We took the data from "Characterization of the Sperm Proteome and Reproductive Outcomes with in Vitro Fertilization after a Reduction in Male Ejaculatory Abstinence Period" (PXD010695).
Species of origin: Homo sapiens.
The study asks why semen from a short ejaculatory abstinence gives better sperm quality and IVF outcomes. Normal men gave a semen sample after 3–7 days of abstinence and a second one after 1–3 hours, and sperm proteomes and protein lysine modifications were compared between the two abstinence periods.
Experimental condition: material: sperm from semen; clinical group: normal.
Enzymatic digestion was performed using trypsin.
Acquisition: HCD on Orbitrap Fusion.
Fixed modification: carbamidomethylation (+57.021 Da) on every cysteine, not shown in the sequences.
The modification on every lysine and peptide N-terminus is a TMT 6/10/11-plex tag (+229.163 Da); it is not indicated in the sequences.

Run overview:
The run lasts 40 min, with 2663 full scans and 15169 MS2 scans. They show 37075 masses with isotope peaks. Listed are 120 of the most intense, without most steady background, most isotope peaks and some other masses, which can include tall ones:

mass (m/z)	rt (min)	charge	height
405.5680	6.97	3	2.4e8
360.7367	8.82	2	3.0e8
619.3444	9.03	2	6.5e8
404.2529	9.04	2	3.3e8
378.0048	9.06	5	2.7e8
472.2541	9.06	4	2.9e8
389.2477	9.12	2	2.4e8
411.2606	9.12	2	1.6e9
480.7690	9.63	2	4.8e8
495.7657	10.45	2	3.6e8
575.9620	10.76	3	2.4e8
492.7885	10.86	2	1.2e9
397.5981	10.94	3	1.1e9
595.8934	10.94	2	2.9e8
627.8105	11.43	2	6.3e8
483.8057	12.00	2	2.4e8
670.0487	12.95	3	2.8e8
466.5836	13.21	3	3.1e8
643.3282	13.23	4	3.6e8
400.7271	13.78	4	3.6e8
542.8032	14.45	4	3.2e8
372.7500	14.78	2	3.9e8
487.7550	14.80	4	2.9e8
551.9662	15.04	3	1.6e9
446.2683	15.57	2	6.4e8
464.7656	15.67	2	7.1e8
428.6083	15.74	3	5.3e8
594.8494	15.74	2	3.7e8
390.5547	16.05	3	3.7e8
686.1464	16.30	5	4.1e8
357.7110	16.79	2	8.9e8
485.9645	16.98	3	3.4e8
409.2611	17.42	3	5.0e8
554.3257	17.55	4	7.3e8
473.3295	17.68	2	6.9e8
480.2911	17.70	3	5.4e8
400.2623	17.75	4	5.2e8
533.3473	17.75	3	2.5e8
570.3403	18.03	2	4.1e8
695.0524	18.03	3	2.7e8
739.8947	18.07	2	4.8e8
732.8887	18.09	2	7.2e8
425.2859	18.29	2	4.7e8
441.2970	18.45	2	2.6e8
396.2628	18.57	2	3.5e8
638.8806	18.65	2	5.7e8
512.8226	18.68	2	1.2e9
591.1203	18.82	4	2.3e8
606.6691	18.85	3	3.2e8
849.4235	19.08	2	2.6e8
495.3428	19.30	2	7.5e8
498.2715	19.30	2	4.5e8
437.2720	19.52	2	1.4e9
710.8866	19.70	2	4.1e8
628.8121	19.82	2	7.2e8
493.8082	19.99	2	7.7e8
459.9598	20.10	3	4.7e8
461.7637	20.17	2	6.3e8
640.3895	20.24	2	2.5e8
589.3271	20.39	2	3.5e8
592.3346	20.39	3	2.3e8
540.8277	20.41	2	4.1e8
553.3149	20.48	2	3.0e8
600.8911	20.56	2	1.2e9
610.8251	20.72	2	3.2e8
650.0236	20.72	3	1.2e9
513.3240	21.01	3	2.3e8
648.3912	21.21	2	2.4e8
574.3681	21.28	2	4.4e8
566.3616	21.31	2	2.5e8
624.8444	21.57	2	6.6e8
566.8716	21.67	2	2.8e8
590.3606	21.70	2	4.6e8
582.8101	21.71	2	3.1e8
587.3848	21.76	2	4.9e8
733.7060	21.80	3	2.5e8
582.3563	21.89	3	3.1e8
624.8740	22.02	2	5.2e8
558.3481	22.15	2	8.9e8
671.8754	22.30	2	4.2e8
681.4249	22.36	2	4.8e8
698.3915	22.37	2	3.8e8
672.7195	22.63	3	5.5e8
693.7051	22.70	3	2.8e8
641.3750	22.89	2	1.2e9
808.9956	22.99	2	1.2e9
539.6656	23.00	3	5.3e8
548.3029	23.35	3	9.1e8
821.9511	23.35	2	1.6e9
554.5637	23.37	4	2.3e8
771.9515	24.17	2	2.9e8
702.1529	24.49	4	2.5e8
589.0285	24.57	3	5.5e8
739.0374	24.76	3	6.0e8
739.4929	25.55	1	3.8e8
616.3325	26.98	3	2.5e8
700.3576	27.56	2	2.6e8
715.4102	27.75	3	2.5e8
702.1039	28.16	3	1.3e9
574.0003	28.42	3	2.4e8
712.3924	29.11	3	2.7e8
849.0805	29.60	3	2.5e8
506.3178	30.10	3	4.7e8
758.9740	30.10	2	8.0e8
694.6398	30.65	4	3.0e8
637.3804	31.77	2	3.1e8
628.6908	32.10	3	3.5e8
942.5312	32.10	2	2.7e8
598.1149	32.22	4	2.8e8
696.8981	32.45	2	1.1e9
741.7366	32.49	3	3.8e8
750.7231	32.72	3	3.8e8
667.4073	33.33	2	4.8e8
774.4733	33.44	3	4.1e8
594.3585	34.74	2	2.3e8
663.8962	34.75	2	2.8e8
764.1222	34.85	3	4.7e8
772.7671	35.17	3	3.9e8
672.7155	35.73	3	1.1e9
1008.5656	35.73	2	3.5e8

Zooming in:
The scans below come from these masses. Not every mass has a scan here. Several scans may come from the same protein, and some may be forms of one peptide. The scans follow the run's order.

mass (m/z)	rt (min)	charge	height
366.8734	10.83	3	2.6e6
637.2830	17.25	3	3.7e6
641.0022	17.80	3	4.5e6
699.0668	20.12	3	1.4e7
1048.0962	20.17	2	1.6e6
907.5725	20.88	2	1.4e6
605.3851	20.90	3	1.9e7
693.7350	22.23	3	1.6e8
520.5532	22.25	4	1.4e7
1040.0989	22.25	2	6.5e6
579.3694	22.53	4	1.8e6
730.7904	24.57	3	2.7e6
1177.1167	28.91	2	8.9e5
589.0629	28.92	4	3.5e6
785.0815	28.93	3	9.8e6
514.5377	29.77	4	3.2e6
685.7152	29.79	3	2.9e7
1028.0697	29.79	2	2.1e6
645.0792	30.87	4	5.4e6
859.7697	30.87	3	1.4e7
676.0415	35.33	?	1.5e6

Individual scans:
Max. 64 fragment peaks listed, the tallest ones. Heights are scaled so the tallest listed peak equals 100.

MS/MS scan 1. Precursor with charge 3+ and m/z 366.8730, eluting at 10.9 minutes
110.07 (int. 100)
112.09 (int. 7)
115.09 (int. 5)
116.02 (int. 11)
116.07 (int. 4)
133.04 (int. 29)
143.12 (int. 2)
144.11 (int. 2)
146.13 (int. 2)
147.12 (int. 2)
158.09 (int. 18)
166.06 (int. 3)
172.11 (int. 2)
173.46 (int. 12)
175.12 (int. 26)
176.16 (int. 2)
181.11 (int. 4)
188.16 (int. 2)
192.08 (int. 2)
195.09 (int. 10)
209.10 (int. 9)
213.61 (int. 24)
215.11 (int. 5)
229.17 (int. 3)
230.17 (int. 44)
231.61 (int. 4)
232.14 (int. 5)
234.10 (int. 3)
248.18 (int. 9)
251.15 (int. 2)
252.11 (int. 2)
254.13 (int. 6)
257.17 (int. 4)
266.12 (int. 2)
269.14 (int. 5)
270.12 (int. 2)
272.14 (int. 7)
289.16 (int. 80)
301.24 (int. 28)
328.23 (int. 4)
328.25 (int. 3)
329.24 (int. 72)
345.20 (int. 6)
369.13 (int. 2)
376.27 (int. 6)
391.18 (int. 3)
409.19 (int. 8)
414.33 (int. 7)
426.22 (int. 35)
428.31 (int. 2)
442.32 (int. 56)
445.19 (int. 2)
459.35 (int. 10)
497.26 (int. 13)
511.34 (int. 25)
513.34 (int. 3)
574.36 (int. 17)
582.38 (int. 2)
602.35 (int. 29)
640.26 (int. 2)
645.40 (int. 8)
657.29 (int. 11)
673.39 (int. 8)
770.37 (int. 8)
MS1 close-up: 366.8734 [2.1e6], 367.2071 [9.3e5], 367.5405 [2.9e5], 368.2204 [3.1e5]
Ion assignments: y(1) = 175.12 | y(2) = 232.14 | y(3) = 289.16 | y(4) = 426.22 | y(4)++ = 213.61 | y(5) = 497.26 | y(6) = 657.29 | y(7) = 770.37 | b(1) = 329.24 | b(2) = 442.32 | b(3) = 602.35 | b(4) = 673.39 | y(1)-NH3 = 158.09 | y(2)-NH3 = 215.11 | y(3)-NH3 = 272.14 | y(4)-NH3 = 409.19 | y(6)-NH3 = 640.26 | a(1) = 301.24 | a(2) = 414.33 | a(3) = 574.36 | a(4) = 645.40 | AH-CO internal = 181.11 | HG internal = 195.09 | AH internal = 209.10 | HGG internal = 252.11 | AHG internal = 266.12 | CAH internal = 369.13 | Imm-H = 110.07 | Imm-R-NH3 = 112.09 | Imm-C(cam) = 133.04 | intact tag = 230.17
Rank 1: VLCAHGGR (prob. 99%)
From: Zinc finger CCCH-type antiviral protein 1-like (ZC3HAV1L, Q96H79)

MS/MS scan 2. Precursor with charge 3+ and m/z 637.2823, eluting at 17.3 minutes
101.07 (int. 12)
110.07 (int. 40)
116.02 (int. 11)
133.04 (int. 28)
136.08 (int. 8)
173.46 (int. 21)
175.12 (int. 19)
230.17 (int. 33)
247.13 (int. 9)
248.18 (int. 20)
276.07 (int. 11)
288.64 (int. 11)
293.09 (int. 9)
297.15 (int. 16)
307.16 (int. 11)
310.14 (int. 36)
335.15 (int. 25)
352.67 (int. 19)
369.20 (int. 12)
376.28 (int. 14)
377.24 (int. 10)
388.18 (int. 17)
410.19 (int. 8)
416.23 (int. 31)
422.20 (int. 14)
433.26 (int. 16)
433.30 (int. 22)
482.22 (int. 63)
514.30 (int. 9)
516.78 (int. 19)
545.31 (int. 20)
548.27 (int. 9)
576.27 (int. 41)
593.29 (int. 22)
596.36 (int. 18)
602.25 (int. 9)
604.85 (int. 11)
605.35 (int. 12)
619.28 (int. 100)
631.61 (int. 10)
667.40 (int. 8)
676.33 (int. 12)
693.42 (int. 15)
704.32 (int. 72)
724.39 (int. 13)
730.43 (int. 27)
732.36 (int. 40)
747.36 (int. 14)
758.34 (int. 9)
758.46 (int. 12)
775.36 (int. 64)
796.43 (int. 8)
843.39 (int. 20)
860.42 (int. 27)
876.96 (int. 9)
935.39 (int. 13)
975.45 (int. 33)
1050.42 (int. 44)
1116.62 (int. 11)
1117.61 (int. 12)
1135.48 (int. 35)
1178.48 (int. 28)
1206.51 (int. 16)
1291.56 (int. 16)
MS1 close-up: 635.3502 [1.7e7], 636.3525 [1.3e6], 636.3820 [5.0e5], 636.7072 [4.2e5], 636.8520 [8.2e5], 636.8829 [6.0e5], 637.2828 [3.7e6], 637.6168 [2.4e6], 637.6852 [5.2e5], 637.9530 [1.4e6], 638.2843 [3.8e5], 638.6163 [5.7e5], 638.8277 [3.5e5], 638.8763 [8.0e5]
Ion assignments: y(1) = 175.12 | y(2) = 335.15 | y(3) = 482.22 | y(4) = 619.28 | y(4)++ = 310.14 | y(5) = 732.36 | y(6) = 860.42 | y(7) = 975.45 | y(8) = 1135.48 | y(9) = 1206.51 | b(2) = 416.23 | b(3) = 576.27 | b(4) = 704.32 | b(5) = 775.36 | b(6) = 935.39 | b(7) = 1050.42 | b(8) = 1178.48 | b(9) = 1291.56 | y(4)-NH3 = 602.25 | y(6)-NH3 = 843.39 | y(6)-NH3++ = 422.20 | b(5)-NH3 = 758.34 | a(3) = 548.27 | a(4) = 676.33 | a(5) = 747.36 | precursor-NH3+++ = 631.61 | CD internal = 276.07 | Imm-Q = 101.07 | Imm-H = 110.07 | Imm-C(cam) = 133.04 | intact tag = 230.17
Rank 1: GECQACDQLHFCR (prob. 99%)
From: Zinc finger CCCH-type antiviral protein 1-like (ZC3HAV1L, Q96H79)

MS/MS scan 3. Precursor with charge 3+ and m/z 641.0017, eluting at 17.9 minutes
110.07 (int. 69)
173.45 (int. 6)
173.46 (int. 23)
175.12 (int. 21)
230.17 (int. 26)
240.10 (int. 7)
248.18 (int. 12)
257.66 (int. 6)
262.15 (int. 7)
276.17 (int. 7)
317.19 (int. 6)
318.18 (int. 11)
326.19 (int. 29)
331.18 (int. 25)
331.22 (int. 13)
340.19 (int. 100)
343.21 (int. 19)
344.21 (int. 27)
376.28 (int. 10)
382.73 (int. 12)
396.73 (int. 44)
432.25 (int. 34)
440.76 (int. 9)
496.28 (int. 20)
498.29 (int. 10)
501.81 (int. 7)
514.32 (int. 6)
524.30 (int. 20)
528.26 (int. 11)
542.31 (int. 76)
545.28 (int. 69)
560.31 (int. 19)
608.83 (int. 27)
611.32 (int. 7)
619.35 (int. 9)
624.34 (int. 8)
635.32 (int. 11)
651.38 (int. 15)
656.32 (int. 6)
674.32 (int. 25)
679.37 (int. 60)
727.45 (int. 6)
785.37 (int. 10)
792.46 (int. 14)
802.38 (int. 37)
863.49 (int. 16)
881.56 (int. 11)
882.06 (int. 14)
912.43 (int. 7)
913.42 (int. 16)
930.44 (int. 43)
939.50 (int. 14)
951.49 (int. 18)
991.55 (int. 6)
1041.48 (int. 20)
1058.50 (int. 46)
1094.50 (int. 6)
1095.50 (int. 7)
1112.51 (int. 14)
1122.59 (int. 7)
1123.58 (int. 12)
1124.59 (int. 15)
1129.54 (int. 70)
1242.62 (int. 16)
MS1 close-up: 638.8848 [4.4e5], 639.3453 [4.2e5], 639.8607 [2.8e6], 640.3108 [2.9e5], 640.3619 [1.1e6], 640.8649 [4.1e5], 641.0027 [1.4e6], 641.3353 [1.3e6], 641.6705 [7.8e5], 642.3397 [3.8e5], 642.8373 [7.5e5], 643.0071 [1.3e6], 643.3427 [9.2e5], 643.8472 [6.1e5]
Ion assignments: y(1) = 175.12 | y(2) = 262.15 | y(4) = 545.28 | y(5) = 674.32 | y(6) = 802.38 | y(7) = 930.44 | y(8) = 1058.50 | y(9) = 1129.54 | y(10) = 1242.62 | b(1) = 344.21 | b(3) = 542.31 | b(4) = 679.37 | b(4)++ = 340.19 | b(5) = 792.46 | b(5)++ = 396.73 | b(6) = 863.49 | b(6)++ = 432.25 | b(7) = 991.55 | b(7)++ = 496.28 | b(8)++ = 560.31 | b(9)++ = 624.34 | y(4)-NH3 = 528.26 | y(5)-H2O = 656.32 | y(7)-H2O = 912.43 | y(7)-NH3 = 913.42 | y(8)-NH3 = 1041.48 | y(9)-NH3 = 1112.51 | b(3)-H2O = 524.30 | b(4)-H2O++ = 331.18 | a(3) = 514.32 | a(4) = 651.38 | precursor-NH3+++ = 635.32 | Imm-H = 110.07 | intact tag = 230.17
Rank 1: NPTHLAQQQEPWSR (prob. 99%)
From: Cilia- and flagella-associated protein 276 (CFAP276, Q5T5A4)

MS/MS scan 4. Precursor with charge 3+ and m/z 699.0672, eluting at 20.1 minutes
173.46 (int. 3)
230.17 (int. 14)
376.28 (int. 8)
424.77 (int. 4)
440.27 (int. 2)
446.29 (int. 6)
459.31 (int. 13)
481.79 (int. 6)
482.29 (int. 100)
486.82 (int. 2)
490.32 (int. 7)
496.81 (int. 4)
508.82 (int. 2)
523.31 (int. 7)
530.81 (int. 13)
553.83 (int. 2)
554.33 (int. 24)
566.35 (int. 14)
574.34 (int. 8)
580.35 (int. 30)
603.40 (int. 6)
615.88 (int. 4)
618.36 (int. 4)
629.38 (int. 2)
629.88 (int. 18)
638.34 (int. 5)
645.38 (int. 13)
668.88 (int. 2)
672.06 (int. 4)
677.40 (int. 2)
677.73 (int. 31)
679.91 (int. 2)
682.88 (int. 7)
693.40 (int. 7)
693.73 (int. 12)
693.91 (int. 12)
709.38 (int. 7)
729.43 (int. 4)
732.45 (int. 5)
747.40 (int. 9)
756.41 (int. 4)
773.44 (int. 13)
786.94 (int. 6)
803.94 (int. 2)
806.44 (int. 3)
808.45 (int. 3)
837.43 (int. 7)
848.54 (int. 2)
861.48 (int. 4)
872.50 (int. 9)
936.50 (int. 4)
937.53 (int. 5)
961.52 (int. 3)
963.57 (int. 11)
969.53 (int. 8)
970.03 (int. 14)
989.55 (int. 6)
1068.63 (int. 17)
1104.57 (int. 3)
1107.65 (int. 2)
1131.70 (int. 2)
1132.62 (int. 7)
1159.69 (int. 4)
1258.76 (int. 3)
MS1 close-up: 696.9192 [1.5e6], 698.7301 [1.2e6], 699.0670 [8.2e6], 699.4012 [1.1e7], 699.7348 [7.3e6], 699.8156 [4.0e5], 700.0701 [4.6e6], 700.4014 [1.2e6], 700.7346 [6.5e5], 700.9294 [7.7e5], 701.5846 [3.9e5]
Ion assignments: y(1) = 376.28 | y(2) = 523.31 | y(3) = 638.34 | y(4) = 709.38 | y(5) = 837.43 | y(6) = 936.50 | y(8) = 1132.62 | b(3) = 848.54 | b(3)++ = 424.77 | b(4) = 963.57 | b(4)++ = 482.29 | b(5)++ = 530.81 | b(6) = 1159.69 | b(6)++ = 580.35 | b(7) = 1258.76 | b(7)++ = 629.88 | b(8)++ = 693.91 | b(9)++ = 729.43 | b(10)++ = 786.94 | y(2)-CH4SO = 459.31 | y(3)-CH4SO = 574.34 | y(4)-CH4SO = 645.38 | y(5)-CH4SO = 773.44 | y(6)-CH4SO = 872.50 | y(8)-CH4SO = 1068.63 | precursor-CH4SO+++ = 677.73 | precursor-NH3+++ = 693.40 | intact tag = 230.17 | precursor-NH3+++ iso1 = 693.73
Rank 1: KFNDPVVQADM[Oxidation]K (prob. 99%)
From: Heat shock 70 kDa protein 1-like (HSPA1L, P34931)

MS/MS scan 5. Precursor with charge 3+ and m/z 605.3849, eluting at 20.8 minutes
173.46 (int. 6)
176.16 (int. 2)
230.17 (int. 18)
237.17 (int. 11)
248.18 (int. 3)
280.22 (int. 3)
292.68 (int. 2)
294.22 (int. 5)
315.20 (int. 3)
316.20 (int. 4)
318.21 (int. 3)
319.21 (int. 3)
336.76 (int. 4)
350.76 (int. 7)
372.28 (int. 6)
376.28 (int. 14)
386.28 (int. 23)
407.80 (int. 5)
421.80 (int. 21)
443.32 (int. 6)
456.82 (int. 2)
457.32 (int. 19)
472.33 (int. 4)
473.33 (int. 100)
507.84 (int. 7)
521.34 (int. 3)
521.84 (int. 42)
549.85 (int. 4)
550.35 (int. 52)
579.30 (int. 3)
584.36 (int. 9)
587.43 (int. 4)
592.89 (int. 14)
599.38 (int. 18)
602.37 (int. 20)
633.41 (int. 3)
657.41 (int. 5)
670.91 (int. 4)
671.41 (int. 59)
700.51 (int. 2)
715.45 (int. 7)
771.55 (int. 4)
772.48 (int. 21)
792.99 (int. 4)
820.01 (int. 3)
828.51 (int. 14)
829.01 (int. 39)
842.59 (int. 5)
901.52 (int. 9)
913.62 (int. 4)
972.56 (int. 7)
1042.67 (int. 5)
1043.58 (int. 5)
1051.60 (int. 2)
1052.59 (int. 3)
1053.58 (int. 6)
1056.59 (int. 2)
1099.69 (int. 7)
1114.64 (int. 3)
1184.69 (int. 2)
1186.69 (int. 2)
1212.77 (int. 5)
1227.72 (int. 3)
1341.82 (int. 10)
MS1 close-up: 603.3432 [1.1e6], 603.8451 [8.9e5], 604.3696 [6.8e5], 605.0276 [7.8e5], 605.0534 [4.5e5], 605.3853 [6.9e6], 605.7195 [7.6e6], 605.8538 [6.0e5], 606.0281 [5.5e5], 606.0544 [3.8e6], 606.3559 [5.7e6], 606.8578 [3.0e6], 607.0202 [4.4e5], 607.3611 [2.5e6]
Ion assignments: y(1) = 376.28 | y(2) = 473.33 | y(2)++ = 237.17 | y(3) = 602.37 | y(4) = 715.45 | y(5) = 772.48 | y(6) = 901.52 | y(7) = 972.56 | y(9) = 1114.64 | y(10) = 1227.72 | b(1) = 587.43 | b(1)++ = 294.22 | b(2) = 700.51 | b(2)++ = 350.76 | b(3) = 771.55 | b(3)++ = 386.28 | b(4) = 842.59 | b(4)++ = 421.80 | b(5) = 913.62 | b(5)++ = 457.32 | b(6) = 1042.67 | b(6)++ = 521.84 | b(7) = 1099.69 | b(7)++ = 550.35 | b(8) = 1212.77 | b(9) = 1341.82 | b(9)++ = 671.41 | y(3)-H2O = 584.36 | y(3)-H2O++ = 292.68 | precursor-H2O+++ = 599.38 | intact tag = 230.17
Rank 1: KLAAAEGLEPK (prob. 99%)
From: Protein phosphatase inhibitor 2 (PPP1R2, P41236) (or a close relative)

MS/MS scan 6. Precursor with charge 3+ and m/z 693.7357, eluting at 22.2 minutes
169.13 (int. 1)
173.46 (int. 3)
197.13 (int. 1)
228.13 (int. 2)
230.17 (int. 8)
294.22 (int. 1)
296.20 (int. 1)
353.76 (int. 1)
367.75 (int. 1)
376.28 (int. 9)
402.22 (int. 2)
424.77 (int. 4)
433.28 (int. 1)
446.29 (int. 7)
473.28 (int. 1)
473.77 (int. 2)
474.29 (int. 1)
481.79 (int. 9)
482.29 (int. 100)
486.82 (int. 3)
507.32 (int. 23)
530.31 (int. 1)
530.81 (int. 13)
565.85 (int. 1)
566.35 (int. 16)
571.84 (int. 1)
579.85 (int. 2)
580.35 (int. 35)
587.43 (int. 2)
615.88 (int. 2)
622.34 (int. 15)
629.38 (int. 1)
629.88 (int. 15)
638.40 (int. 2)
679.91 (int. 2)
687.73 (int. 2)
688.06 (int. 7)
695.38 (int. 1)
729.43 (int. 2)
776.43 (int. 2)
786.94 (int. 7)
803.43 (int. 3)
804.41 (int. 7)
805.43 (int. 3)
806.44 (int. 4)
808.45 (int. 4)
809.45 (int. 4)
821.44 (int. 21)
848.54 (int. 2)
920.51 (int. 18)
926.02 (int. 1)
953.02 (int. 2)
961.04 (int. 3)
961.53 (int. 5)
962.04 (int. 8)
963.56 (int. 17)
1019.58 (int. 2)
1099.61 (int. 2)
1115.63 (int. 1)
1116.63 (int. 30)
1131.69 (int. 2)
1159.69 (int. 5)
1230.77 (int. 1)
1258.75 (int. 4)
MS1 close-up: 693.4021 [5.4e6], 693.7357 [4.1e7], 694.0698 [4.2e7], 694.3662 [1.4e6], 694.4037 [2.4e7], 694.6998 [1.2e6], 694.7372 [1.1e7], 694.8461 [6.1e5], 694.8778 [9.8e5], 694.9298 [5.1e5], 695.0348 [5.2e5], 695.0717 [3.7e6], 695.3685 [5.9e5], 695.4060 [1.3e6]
Relative to scan 4, this peptide measures about 15.99 Da lighter. Recurring here: that scan's b(5)++, b(6), b(6)++, b(7), b(7)++, b(9)++, b(10)++ and y(1). Shifted by that mass: scan 4's y(2) to 507.32, y(3) to 622.34, y(5) to 821.44, y(6) to 920.51, y(8) to 1116.63.
Ion assignments: y(1) = 376.28 | y(2) = 507.32 | y(3) = 622.34 | y(5) = 821.44 | y(6) = 920.51 | y(7) = 1019.58 | y(8) = 1116.63 | b(1) = 587.43 | b(1)++ = 294.22 | b(2)++ = 367.75 | b(3) = 848.54 | b(3)++ = 424.77 | b(4) = 963.56 | b(4)++ = 482.29 | b(5)++ = 530.81 | b(6) = 1159.69 | b(6)++ = 580.35 | b(7) = 1258.75 | b(7)++ = 629.88 | b(9)++ = 729.43 | b(10)++ = 786.94 | y(5)-H2O = 803.43 | y(5)-NH3 = 804.41 | y(5)-H2O++ = 402.22 | y(8)-NH3 = 1099.61 | b(4)-H2O++ = 473.28 | b(4)-NH3++ = 473.77 | b(6)-NH3++ = 571.84 | a(6) = 1131.69 | precursor-H2O+++ = 687.73 | precursor-NH3+++ = 688.06 | PV-CO internal = 169.13 | PV internal = 197.13 | VQ internal = 228.13 | PVV internal = 296.20 | intact tag = 230.17
Rank 1: KFNDPVVQADMK (prob. 99%)
From: Heat shock 70 kDa protein 1-like (HSPA1L, P34931)

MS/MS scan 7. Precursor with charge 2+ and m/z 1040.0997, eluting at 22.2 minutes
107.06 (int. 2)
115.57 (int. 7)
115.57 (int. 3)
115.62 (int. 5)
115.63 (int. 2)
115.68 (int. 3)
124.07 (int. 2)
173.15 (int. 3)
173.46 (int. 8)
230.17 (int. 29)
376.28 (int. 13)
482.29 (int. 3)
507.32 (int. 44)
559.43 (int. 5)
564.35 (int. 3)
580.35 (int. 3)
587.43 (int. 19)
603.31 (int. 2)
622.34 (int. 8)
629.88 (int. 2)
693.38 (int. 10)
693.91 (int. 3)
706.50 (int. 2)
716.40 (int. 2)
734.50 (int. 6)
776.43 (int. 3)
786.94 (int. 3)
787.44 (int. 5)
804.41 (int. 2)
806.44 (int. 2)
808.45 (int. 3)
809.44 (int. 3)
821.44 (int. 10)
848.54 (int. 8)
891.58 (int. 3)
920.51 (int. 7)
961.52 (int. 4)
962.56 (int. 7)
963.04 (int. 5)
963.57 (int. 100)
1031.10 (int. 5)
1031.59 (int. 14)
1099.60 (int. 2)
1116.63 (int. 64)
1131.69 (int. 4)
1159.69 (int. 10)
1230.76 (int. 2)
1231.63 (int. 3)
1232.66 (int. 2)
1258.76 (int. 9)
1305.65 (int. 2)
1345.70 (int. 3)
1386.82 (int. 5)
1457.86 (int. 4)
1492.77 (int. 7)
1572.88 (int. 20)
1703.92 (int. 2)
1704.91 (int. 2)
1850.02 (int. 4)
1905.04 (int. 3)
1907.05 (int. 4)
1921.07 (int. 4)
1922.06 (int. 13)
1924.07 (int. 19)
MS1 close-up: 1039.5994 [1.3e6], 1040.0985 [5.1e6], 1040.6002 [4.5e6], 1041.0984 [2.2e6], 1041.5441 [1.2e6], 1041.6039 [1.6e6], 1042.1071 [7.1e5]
The same neutral mass as scan 6, at another charge and at about the same time. The peaks in common include scan 6's b(7)++, b(10)++, y(1), y(2), y(3), y(5), y(6) and y(8).
Ion assignments: y(1) = 376.28 | y(2) = 507.32 | y(3) = 622.34 | y(4) = 693.38 | y(5) = 821.44 | y(6) = 920.51 | y(8) = 1116.63 | y(10) = 1345.70 | y(11) = 1492.77 | b(1) = 587.43 | b(2) = 734.50 | b(3) = 848.54 | b(4) = 963.57 | b(6) = 1159.69 | b(6)++ = 580.35 | b(7) = 1258.76 | b(7)++ = 629.88 | b(8) = 1386.82 | b(8)++ = 693.91 | b(9) = 1457.86 | b(10) = 1572.88 | b(10)++ = 786.94 | b(11) = 1703.92 | y(5)-NH3 = 804.41 | y(8)-NH3 = 1099.60 | a(1) = 559.43 | a(2) = 706.50 | a(6) = 1131.69 | a(7) = 1230.76 | precursor-H2O++ = 1031.10 | precursor-NH3++ = 1031.59 | intact tag = 230.17 | b(10)++ iso1 = 787.44 | b(11) iso1 = 1704.91
Rank 1: KFNDPVVQADMK (prob. 99%)
From: Heat shock 70 kDa protein 1-like (HSPA1L, P34931)

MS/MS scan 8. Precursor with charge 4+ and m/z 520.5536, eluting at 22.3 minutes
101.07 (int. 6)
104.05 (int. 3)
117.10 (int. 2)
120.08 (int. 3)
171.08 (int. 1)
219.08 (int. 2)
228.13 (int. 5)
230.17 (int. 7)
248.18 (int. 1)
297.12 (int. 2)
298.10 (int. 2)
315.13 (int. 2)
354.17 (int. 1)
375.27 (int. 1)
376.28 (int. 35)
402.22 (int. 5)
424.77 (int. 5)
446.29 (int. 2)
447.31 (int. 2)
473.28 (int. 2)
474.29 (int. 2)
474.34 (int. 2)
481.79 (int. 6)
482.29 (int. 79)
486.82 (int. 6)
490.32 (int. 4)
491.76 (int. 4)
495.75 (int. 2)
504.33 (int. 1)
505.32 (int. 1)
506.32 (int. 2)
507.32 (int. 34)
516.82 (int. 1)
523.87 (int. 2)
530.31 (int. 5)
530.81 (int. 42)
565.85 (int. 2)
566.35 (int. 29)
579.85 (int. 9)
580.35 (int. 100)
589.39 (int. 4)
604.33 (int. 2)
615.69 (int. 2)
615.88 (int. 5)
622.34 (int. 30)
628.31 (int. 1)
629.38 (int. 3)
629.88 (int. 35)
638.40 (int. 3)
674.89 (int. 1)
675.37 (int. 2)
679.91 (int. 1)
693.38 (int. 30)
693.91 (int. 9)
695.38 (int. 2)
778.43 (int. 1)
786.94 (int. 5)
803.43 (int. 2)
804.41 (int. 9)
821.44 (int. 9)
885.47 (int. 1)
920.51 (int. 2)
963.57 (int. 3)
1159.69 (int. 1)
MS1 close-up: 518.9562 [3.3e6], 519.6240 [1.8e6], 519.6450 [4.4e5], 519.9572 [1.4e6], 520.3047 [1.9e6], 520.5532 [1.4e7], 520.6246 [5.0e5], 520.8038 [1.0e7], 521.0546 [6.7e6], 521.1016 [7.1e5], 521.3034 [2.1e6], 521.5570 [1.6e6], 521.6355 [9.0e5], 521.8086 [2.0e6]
Same neutral mass as scan 6, at another charge and at about the same time. The peaks in common include scan 6's b(6)++, b(7)++, b(10)++, y(1), y(2), y(3), y(5) and y(6).
Ion assignments: y(1) = 376.28 | y(2) = 507.32 | y(3) = 622.34 | y(4) = 693.38 | y(5) = 821.44 | y(6) = 920.51 | b(3)++ = 424.77 | b(4) = 963.57 | b(4)++ = 482.29 | b(5)++ = 530.81 | b(6) = 1159.69 | b(6)++ = 580.35 | b(7)++ = 629.88 | b(8)++ = 693.91 | b(10)++ = 786.94 | y(3)-H2O = 604.33 | y(4)-H2O = 675.37 | y(5)-H2O = 803.43 | y(5)-NH3 = 804.41 | y(5)-H2O++ = 402.22 | b(4)-H2O++ = 473.28 | b(10)-NH3++ = 778.43 | VQ internal = 228.13 | QAD internal = 315.13 | Imm-Q = 101.07 | Imm-M = 104.05 | Imm-F = 120.08 | intact tag = 230.17
Rank 1: KFNDPVVQADMK (prob. 99%)
From: Heat shock 70 kDa protein 1-like (HSPA1L, P34931)

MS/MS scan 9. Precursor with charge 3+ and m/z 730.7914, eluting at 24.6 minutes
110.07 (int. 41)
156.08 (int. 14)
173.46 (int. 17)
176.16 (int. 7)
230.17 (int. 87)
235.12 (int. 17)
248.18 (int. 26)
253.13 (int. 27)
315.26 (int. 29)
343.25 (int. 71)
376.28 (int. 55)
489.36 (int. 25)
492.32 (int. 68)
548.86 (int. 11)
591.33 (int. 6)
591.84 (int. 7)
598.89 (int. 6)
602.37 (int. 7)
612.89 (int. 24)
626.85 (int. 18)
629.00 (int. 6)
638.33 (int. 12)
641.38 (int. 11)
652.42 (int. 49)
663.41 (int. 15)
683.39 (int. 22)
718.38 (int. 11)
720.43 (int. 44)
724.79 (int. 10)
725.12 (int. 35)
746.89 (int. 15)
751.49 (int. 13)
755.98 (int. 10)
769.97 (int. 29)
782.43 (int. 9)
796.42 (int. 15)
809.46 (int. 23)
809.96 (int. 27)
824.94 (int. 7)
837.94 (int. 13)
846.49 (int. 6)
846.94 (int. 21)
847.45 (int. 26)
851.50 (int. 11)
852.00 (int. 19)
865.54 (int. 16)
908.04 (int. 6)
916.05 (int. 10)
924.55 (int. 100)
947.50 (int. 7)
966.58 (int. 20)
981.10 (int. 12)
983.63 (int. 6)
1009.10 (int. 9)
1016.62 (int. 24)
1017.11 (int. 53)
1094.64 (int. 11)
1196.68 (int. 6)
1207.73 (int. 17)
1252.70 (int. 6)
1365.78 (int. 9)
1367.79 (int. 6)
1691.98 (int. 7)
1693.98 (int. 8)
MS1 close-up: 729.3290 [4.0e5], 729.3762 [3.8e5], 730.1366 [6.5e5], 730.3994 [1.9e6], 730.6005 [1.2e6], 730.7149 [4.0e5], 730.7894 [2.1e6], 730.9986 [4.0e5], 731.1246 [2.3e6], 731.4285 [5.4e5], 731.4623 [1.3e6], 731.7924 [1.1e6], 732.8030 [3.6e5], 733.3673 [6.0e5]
Ion assignments: y(1) = 376.28 | y(2) = 489.36 | y(3) = 652.42 | y(4) = 751.49 | y(5) = 865.54 | y(6) = 966.58 | y(7) = 1094.64 | y(8) = 1207.73 | y(12)++ = 924.55 | b(1) = 343.25 | b(5) = 983.63 | b(5)++ = 492.32 | b(6)++ = 548.86 | b(7)++ = 612.89 | b(8)++ = 663.41 | b(9)++ = 720.43 | b(10)++ = 769.97 | b(11)++ = 851.50 | b(12)++ = 908.04 | y(12)-NH3++ = 916.05 | a(1) = 315.26 | precursor-H2O+++ = 724.79 | precursor-NH3+++ = 725.12 | PAKD internal = 641.38 | intact tag = 230.17 | b(11)++ iso1 = 852.00
Rank 1: LPAKDIQTNVYIK (prob. 99%)
From: 26S proteasome non-ATPase regulatory subunit 8 (PSMD8, P48556)

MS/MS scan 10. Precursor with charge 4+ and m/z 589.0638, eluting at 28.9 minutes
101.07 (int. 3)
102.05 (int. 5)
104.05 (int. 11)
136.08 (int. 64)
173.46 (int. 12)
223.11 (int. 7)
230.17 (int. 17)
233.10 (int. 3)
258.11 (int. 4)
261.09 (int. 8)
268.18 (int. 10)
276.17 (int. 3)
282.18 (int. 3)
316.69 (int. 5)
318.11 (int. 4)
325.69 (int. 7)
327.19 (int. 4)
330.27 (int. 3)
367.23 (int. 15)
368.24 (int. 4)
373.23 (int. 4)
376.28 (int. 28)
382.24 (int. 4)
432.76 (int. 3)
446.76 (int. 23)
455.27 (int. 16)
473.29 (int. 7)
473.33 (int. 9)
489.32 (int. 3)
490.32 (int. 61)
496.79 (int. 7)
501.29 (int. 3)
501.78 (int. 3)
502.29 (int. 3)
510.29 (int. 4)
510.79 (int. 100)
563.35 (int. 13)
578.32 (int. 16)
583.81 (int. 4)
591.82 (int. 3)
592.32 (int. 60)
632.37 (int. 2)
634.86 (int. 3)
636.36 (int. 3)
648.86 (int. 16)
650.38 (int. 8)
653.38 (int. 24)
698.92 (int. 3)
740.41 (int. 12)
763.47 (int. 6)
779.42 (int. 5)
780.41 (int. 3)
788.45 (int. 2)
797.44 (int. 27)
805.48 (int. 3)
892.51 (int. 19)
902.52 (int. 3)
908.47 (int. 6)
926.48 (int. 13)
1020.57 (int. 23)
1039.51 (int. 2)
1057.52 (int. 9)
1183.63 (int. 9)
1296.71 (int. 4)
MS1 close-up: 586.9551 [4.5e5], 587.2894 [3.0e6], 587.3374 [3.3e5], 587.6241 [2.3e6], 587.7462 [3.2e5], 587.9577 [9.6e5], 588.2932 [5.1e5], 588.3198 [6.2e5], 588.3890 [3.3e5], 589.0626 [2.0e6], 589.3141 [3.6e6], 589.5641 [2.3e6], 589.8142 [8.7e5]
Ion assignments: y(1) = 376.28 | y(2) = 490.32 | y(3) = 653.38 | y(3)++ = 327.19 | y(4) = 740.41 | y(5) = 797.44 | y(6) = 926.48 | y(7) = 1057.52 | b(1) = 367.23 | b(3) = 563.35 | b(3)++ = 282.18 | b(4) = 650.38 | b(4)++ = 325.69 | b(5) = 763.47 | b(5)++ = 382.24 | b(6) = 892.51 | b(6)++ = 446.76 | b(7) = 1020.57 | b(7)++ = 510.79 | b(8) = 1183.63 | b(8)++ = 592.32 | b(9) = 1296.71 | b(9)++ = 648.86 | y(2)-NH3 = 473.29 | y(3)-NH3 = 636.36 | y(5)-H2O = 779.42 | y(5)-NH3 = 780.41 | y(6)-H2O = 908.47 | y(7)-H2O = 1039.51 | b(4)-H2O = 632.37 | b(4)-H2O++ = 316.69 | b(5)-H2O++ = 373.23 | b(7)-H2O++ = 501.78 | b(8)-NH3++ = 583.81 | ME-CO internal = 233.10 | EQ internal = 258.11 | ME internal = 261.09 | MEG internal = 318.11 | Imm-Q = 101.07 | Imm-E = 102.05 | Imm-M = 104.05 | Imm-Y = 136.08 | intact tag = 230.17 | b(7)-H2O++ iso1 = 502.29
Rank 1: HPVSLEQYLMEGSYNK (prob. 99%)
From: 26S proteasome non-ATPase regulatory subunit 8 (PSMD8, P48556)

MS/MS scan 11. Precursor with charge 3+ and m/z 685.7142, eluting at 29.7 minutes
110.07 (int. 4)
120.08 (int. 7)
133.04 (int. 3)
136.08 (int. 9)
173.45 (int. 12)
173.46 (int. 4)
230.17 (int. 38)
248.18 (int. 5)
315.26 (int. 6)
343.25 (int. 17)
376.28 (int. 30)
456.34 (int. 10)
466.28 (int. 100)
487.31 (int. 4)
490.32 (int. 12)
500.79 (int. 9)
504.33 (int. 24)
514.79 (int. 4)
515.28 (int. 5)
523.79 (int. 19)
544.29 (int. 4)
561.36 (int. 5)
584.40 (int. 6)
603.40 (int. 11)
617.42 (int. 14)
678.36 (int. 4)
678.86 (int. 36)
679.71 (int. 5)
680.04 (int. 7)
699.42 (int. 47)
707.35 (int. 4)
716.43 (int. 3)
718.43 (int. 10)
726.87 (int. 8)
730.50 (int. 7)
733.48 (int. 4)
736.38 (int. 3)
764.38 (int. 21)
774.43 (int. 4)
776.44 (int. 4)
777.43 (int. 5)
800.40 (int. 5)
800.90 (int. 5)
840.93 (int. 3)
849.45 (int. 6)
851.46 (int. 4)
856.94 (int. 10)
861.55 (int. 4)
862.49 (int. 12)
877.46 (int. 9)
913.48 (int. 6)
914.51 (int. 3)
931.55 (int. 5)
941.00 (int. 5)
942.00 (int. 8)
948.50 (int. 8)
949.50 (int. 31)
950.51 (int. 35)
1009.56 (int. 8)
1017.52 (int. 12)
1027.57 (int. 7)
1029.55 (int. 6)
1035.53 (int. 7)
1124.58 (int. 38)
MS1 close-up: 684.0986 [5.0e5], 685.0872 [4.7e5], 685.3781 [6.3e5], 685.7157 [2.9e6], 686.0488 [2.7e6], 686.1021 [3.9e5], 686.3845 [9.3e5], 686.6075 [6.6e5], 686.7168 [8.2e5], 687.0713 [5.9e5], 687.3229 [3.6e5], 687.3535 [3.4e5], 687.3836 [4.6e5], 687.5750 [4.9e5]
Ion assignments: y(1) = 376.28 | y(2) = 490.32 | y(3) = 603.40 | y(4) = 718.43 | y(6) = 931.55 | y(6)++ = 466.28 | y(7)++ = 523.79 | y(9)++ = 678.86 | y(10)++ = 736.38 | y(11)++ = 800.40 | y(12)++ = 856.94 | b(1) = 343.25 | b(2) = 456.34 | b(3) = 584.40 | b(4) = 699.42 | b(5) = 862.49 | b(6) = 1009.56 | b(7) = 1124.58 | b(10)++ = 726.87 | y(7)-NH3 = 1029.55 | y(7)-H2O++ = 514.79 | y(7)-NH3++ = 515.28 | a(1) = 315.26 | precursor-H2O+++ = 679.71 | precursor-NH3+++ = 680.04 | Imm-F = 120.08 | Imm-Y = 136.08 | intact tag = 230.17 | y(11)++ iso1 = 800.90
Rank 1: LLQDYFN[Deamidated]GRDLNK (prob. 99%)
From: Heat shock 70 kDa protein 1-like (HSPA1L, P34931)

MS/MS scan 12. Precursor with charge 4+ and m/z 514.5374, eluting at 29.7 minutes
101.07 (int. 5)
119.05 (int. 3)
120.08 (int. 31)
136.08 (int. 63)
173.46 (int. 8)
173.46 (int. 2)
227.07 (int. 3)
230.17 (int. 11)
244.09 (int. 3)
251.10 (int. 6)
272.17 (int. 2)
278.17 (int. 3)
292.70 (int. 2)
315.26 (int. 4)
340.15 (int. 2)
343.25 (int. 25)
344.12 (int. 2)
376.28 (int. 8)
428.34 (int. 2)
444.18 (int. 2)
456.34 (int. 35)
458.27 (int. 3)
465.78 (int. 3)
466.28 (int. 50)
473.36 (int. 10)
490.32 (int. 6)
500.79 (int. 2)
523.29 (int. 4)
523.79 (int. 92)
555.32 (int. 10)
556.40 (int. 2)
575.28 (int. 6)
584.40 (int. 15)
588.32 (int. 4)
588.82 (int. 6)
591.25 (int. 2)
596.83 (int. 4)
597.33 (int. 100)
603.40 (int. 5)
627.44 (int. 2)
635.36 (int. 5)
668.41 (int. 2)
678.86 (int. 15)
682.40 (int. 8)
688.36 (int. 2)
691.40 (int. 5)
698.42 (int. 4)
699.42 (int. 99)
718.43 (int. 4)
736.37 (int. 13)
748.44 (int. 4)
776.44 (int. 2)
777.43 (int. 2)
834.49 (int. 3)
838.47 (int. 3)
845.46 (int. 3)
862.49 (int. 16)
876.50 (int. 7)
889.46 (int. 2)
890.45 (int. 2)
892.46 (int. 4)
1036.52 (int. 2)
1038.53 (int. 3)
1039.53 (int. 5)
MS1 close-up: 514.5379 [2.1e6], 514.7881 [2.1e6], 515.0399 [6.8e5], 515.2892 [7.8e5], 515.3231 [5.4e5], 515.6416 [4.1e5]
The same neutral mass as scan 11, in a different charge state and at about the same time. The peaks in common include scan 11's y(1), y(2), y(3), y(4), y(6)++, y(7)++, y(9)++ and y(10)++.
Ion assignments: y(1) = 376.28 | y(2) = 490.32 | y(3) = 603.40 | y(4) = 718.43 | y(6)++ = 466.28 | y(7)++ = 523.79 | y(8)++ = 597.33 | y(9)++ = 678.86 | y(10)++ = 736.37 | b(1) = 343.25 | b(2) = 456.34 | b(3) = 584.40 | b(4) = 699.42 | b(5) = 862.49 | y(8)-H2O++ = 588.32 | y(8)-NH3++ = 588.82 | b(4)-NH3 = 682.40 | b(5)-NH3 = 845.46 | a(1) = 315.26 | a(2) = 428.34 | a(3) = 556.40 | a(5) = 834.49 | QD internal = 244.09 | N[Deamidated]GRD internal = 444.18 | Imm-Q = 101.07 | Imm-F = 120.08 | Imm-Y = 136.08 | intact tag = 230.17
Rank 1: LLQDYFN[Deamidated]GRDLNK (prob. 99%)
From: Heat shock 70 kDa protein 1-like (HSPA1L, P34931)

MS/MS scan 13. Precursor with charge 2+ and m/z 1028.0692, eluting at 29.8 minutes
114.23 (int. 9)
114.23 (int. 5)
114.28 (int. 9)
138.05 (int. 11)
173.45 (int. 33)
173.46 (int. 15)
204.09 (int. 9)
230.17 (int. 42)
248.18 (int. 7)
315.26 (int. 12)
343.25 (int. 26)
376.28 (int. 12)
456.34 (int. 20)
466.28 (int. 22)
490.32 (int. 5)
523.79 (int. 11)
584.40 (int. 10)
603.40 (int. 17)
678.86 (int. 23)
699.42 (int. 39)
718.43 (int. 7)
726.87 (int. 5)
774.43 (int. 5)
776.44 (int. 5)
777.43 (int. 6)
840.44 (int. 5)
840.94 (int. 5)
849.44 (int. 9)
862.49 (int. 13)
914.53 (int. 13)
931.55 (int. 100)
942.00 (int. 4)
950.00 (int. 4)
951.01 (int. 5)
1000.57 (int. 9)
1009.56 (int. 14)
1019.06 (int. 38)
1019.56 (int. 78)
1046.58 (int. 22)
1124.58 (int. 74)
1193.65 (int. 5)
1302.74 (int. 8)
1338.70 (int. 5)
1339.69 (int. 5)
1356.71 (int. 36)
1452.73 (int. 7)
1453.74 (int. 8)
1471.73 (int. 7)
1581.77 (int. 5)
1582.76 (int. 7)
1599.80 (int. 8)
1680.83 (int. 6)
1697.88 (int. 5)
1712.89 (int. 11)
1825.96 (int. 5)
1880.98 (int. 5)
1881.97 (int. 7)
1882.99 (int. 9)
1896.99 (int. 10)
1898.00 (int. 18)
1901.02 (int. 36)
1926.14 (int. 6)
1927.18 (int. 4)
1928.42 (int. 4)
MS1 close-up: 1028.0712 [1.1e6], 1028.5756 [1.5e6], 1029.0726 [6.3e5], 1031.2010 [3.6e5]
Same neutral mass as scan 11, in a different charge state and at about the same time. Shared peaks include scan 11's y(1), y(2), y(3), y(4), y(6), y(6)++, y(7)++ and y(9)++.
Ion assignments: y(1) = 376.28 | y(2) = 490.32 | y(3) = 603.40 | y(4) = 718.43 | y(6) = 931.55 | y(6)++ = 466.28 | y(7) = 1046.58 | y(7)++ = 523.79 | y(8) = 1193.65 | y(9) = 1356.71 | y(9)++ = 678.86 | y(10) = 1471.73 | y(11) = 1599.80 | y(12) = 1712.89 | b(1) = 343.25 | b(2) = 456.34 | b(3) = 584.40 | b(4) = 699.42 | b(5) = 862.49 | b(6) = 1009.56 | b(7) = 1124.58 | b(10) = 1452.73 | b(10)++ = 726.87 | b(12)++ = 840.44 | y(6)-NH3 = 914.53 | y(9)-H2O = 1338.70 | y(9)-NH3 = 1339.69 | y(10)-H2O = 1453.74 | y(11)-NH3 = 1582.76 | a(1) = 315.26 | precursor-H2O++ = 1019.06 | precursor-NH3++ = 1019.56 | intact tag = 230.17 | b(12)++ iso1 = 840.94
Rank 1: LLQDYFN[Deamidated]GRDLNK (prob. 99%)
From: Heat shock 70 kDa protein 1-like (HSPA1L, P34931)

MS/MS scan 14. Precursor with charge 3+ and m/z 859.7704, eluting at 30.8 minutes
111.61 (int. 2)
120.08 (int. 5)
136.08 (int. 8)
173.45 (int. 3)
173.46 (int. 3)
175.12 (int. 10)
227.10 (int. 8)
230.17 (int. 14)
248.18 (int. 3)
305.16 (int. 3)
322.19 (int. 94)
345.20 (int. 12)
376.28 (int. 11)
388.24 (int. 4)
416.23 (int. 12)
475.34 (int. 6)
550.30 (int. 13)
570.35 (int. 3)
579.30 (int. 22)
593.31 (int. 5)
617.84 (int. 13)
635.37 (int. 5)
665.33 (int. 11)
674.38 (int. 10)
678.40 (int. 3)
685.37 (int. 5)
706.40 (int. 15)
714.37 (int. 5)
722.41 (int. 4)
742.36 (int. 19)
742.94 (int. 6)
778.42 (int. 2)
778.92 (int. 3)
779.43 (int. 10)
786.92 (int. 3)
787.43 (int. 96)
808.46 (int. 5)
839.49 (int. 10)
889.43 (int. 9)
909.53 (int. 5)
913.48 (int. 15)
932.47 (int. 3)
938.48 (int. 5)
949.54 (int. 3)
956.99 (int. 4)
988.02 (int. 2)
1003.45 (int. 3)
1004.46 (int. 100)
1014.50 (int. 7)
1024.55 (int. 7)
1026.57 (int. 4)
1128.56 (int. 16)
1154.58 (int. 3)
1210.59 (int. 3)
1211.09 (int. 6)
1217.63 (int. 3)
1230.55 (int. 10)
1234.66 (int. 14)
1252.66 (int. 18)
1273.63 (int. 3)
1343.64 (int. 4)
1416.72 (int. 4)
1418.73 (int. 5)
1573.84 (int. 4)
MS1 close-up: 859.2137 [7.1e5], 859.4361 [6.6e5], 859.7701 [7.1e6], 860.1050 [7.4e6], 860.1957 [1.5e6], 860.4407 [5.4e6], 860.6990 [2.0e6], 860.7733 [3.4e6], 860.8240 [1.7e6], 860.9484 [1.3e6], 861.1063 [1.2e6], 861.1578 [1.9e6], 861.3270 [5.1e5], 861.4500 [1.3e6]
Ion assignments: y(1) = 175.12 | y(2) = 322.19 | y(4) = 550.30 | y(5) = 665.33 | y(8) = 1234.66 | y(8)++ = 617.84 | y(9)++ = 674.38 | y(11) = 1573.84 | y(11)++ = 787.43 | b(1) = 345.20 | b(2) = 416.23 | b(3) = 579.30 | b(4) = 742.36 | b(5) = 889.43 | b(6) = 1004.46 | b(8) = 1230.55 | b(9) = 1343.64 | b(12)++ = 956.99 | b(13)++ = 1014.50 | b(15)++ = 1128.56 | y(2)-NH3 = 305.16 | y(8)-NH3 = 1217.63 | y(11)-H2O++ = 778.42 | y(11)-NH3++ = 778.92 | a(2) = 388.24 | a(4) = 714.37 | PE internal = 227.10 | PKD internal = 570.35 | PKDD internal = 685.37 | PEIPKD internal = 909.53 | PKDDLD internal = 913.48 | Imm-F = 120.08 | Imm-Y = 136.08 | intact tag = 230.17
Rank 1: DAYYFDPEIPKDDLDFR (prob. 99%)
From: Cilia- and flagella-associated protein 276 (CFAP276, Q5T5A4)
Probably mixed in: EFSLPPCVDEKDVTYSYGLGSCVK (4+, m/z 860.20): y(1) = 376.28 | y(2) = 475.34 | b(3) = 593.31 | y(3) = 635.37 | b(4) = 706.40 | y(4) = 722.41 | y(5) = 779.43 | y(7) = 949.54

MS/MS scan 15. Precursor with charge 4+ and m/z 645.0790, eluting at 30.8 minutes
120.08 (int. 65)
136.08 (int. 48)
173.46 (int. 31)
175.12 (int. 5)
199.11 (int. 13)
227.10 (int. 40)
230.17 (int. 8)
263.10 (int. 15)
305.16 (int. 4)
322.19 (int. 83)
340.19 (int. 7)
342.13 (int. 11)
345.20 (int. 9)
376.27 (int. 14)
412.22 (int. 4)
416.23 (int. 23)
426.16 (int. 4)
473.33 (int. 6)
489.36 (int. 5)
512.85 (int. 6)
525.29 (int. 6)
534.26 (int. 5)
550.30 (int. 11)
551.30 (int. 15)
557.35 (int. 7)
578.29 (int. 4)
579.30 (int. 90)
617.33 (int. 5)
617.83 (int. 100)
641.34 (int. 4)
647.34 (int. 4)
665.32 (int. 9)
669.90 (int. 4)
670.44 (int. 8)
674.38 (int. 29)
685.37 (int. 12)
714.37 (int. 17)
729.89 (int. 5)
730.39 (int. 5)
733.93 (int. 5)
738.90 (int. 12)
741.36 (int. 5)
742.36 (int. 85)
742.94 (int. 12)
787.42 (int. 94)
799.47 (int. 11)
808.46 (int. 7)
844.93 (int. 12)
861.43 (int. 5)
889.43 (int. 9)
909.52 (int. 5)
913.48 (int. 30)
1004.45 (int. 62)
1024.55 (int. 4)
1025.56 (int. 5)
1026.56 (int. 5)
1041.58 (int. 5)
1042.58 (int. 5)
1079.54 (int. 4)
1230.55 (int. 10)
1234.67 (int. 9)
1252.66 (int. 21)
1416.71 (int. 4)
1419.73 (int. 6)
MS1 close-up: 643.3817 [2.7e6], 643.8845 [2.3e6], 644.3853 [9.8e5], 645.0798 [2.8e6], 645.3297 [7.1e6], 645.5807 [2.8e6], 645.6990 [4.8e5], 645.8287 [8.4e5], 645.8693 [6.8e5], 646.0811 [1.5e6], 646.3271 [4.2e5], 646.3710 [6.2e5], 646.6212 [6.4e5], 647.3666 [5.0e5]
The same neutral mass as scan 14, in a different charge state and at about the same time. The peaks in common include scan 14's y(1), y(2), y(4), y(5), y(8), y(8)++, y(9)++ and y(11)++.
Ion assignments: y(1) = 175.12 | y(2) = 322.19 | y(4) = 550.30 | y(5) = 665.32 | y(8) = 1234.67 | y(8)++ = 617.83 | y(8)+++ = 412.22 | y(9)++ = 674.38 | y(10)++ = 738.90 | y(11)++ = 787.42 | y(11)+++ = 525.29 | y(12)++ = 844.93 | b(1) = 345.20 | b(2) = 416.23 | b(3) = 579.30 | b(4) = 742.36 | b(5) = 889.43 | b(6) = 1004.45 | b(8) = 1230.55 | y(2)-NH3 = 305.16 | y(10)-H2O++ = 729.89 | y(10)-NH3++ = 730.39 | a(3) = 551.30 | a(4) = 714.37 | a(5) = 861.43 | PE-CO internal = 199.11 | PE internal = 227.10 | FD internal = 263.10 | PEI internal = 340.19 | DPE internal = 342.13 | YFD internal = 426.16 | PKDD internal = 685.37 | PEIPKD internal = 909.52 | PKDDLD internal = 913.48 | Imm-F = 120.08 | Imm-Y = 136.08 | intact tag = 230.17
Rank 1: DAYYFDPEIPKDDLDFR (prob. 99%)
From: Cilia- and flagella-associated protein 276 (CFAP276, Q5T5A4)

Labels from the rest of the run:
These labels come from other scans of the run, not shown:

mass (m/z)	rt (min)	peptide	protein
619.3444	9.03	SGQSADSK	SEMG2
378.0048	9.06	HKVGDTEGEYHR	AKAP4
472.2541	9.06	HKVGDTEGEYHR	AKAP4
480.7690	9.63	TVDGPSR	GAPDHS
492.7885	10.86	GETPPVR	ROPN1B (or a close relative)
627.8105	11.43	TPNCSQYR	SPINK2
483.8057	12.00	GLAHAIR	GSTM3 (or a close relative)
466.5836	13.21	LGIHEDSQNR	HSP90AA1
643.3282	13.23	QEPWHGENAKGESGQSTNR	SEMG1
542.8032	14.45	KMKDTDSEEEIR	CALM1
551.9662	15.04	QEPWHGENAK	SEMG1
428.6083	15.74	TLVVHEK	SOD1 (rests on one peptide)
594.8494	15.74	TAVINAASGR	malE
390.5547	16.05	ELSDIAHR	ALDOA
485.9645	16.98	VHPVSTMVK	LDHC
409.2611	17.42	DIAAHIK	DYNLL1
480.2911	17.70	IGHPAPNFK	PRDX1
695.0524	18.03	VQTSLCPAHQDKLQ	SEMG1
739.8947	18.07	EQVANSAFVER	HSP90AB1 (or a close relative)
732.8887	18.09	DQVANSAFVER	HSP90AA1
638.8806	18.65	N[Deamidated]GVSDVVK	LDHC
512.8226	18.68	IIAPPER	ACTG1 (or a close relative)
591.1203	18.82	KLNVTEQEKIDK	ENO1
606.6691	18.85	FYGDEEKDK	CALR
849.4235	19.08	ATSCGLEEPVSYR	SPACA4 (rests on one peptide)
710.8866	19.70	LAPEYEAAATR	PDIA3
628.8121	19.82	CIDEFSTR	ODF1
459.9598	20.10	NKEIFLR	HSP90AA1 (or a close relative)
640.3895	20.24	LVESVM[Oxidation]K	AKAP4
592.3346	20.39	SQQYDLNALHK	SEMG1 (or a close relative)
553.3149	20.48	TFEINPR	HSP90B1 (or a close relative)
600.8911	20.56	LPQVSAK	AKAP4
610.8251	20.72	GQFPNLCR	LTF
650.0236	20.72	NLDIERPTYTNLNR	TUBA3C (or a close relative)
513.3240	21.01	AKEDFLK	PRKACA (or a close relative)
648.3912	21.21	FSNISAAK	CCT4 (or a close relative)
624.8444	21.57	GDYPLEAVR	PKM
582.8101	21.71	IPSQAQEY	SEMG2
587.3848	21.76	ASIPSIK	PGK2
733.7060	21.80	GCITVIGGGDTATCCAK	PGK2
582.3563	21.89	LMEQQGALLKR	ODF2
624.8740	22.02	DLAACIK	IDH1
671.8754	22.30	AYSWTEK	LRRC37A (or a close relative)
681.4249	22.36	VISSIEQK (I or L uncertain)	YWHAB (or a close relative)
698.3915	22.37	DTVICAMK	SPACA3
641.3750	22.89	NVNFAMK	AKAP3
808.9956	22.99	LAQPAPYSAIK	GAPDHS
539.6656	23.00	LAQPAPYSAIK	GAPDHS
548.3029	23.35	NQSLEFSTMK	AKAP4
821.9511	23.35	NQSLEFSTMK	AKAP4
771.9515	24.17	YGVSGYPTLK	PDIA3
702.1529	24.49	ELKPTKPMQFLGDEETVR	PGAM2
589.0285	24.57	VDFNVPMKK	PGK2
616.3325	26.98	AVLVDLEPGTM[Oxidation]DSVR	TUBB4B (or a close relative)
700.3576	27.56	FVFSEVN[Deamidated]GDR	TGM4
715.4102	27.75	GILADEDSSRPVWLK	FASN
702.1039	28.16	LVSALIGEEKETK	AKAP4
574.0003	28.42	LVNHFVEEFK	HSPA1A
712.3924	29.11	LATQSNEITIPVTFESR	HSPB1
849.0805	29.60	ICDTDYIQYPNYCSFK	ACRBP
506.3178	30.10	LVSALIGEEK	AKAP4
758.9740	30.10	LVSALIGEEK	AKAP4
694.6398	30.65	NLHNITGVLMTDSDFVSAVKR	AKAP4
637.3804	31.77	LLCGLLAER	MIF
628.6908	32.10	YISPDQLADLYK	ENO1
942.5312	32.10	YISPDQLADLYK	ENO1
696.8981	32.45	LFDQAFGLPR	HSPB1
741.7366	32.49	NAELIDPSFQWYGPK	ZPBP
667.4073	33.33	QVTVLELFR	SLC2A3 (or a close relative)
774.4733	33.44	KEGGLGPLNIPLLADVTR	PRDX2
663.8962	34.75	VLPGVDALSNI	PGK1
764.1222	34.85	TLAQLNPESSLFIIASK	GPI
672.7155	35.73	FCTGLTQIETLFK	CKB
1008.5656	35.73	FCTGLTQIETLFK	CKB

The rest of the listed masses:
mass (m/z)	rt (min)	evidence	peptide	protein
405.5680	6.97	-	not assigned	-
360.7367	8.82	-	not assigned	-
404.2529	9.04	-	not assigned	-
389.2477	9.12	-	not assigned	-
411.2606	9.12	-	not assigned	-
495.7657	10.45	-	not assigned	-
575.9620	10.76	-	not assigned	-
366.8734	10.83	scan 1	VLCAHGGR	ZC3HAV1L
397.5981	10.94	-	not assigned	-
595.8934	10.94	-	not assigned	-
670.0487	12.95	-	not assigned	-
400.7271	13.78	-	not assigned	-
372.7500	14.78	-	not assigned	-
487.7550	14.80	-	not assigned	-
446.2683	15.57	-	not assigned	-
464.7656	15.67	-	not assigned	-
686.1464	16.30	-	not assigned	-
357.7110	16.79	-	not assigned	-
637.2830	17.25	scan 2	GECQACDQLHFCR	ZC3HAV1L
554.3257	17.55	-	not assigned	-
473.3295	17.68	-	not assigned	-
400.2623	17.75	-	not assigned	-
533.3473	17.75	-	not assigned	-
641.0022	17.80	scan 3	NPTHLAQQQEPWSR	CFAP276
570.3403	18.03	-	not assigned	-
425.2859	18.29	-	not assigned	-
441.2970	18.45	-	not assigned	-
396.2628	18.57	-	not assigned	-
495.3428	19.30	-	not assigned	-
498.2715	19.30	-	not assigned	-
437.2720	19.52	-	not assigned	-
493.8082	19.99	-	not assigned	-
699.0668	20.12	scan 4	KFNDPVVQADM[Oxidation]K	HSPA1L
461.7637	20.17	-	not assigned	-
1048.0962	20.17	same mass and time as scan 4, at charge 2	KFNDPVVQADM[Oxidation]K	HSPA1L
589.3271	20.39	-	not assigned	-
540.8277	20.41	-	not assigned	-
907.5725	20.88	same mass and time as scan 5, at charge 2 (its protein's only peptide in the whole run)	KLAAAEGLEPK	PPP1R2 (or a close relative) (rests on one peptide)
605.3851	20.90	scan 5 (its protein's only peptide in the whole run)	KLAAAEGLEPK	PPP1R2 (or a close relative) (rests on one peptide)
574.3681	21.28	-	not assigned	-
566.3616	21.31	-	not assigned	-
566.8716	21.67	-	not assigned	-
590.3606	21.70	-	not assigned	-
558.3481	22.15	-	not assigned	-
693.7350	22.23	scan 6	KFNDPVVQADMK	HSPA1L
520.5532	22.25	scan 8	KFNDPVVQADMK	HSPA1L
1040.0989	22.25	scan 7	KFNDPVVQADMK	HSPA1L
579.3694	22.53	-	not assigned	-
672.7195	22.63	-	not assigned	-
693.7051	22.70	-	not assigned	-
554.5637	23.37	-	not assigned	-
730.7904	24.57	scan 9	LPAKDIQTNVYIK	PSMD8
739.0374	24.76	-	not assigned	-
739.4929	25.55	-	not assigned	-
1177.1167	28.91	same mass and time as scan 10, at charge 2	HPVSLEQYLMEGSYNK	PSMD8
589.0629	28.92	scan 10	HPVSLEQYLMEGSYNK	PSMD8
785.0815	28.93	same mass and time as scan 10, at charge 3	HPVSLEQYLMEGSYNK	PSMD8
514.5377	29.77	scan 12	LLQDYFN[Deamidated]GRDLNK	HSPA1L
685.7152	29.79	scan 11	LLQDYFN[Deamidated]GRDLNK	HSPA1L
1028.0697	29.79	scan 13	LLQDYFN[Deamidated]GRDLNK	HSPA1L
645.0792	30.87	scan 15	DAYYFDPEIPKDDLDFR	CFAP276
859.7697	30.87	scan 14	DAYYFDPEIPKDDLDFR	CFAP276
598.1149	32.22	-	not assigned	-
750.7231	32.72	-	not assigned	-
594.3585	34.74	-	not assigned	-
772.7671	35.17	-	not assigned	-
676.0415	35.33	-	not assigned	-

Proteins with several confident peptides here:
- Scans 1 and 2: 2 peptides of Zinc finger CCCH-type antiviral protein 1-like (ZC3HAV1L, Q96H79). These scans cover residues 13-20 and 97-109 of its 300 residues.
- Scans 3, 14 and 15: 2 peptides of Cilia- and flagella-associated protein 276 (CFAP276, Q5T5A4). These scans cover residues 33-46 and 59-75 of its 169 residues.
- Scans 4, 6, 7, 8, 11, 12 and 13: 2 peptides of Heat shock 70 kDa protein 1-like (HSPA1L, P34931). These scans cover residues 79-90 and 351-363 of its 641 residues.
- Scans 9 and 10: 2 peptides of 26S proteasome non-ATPase regulatory subunit 8 (PSMD8, P48556). These scans cover residues 215-243 of its 350 residues.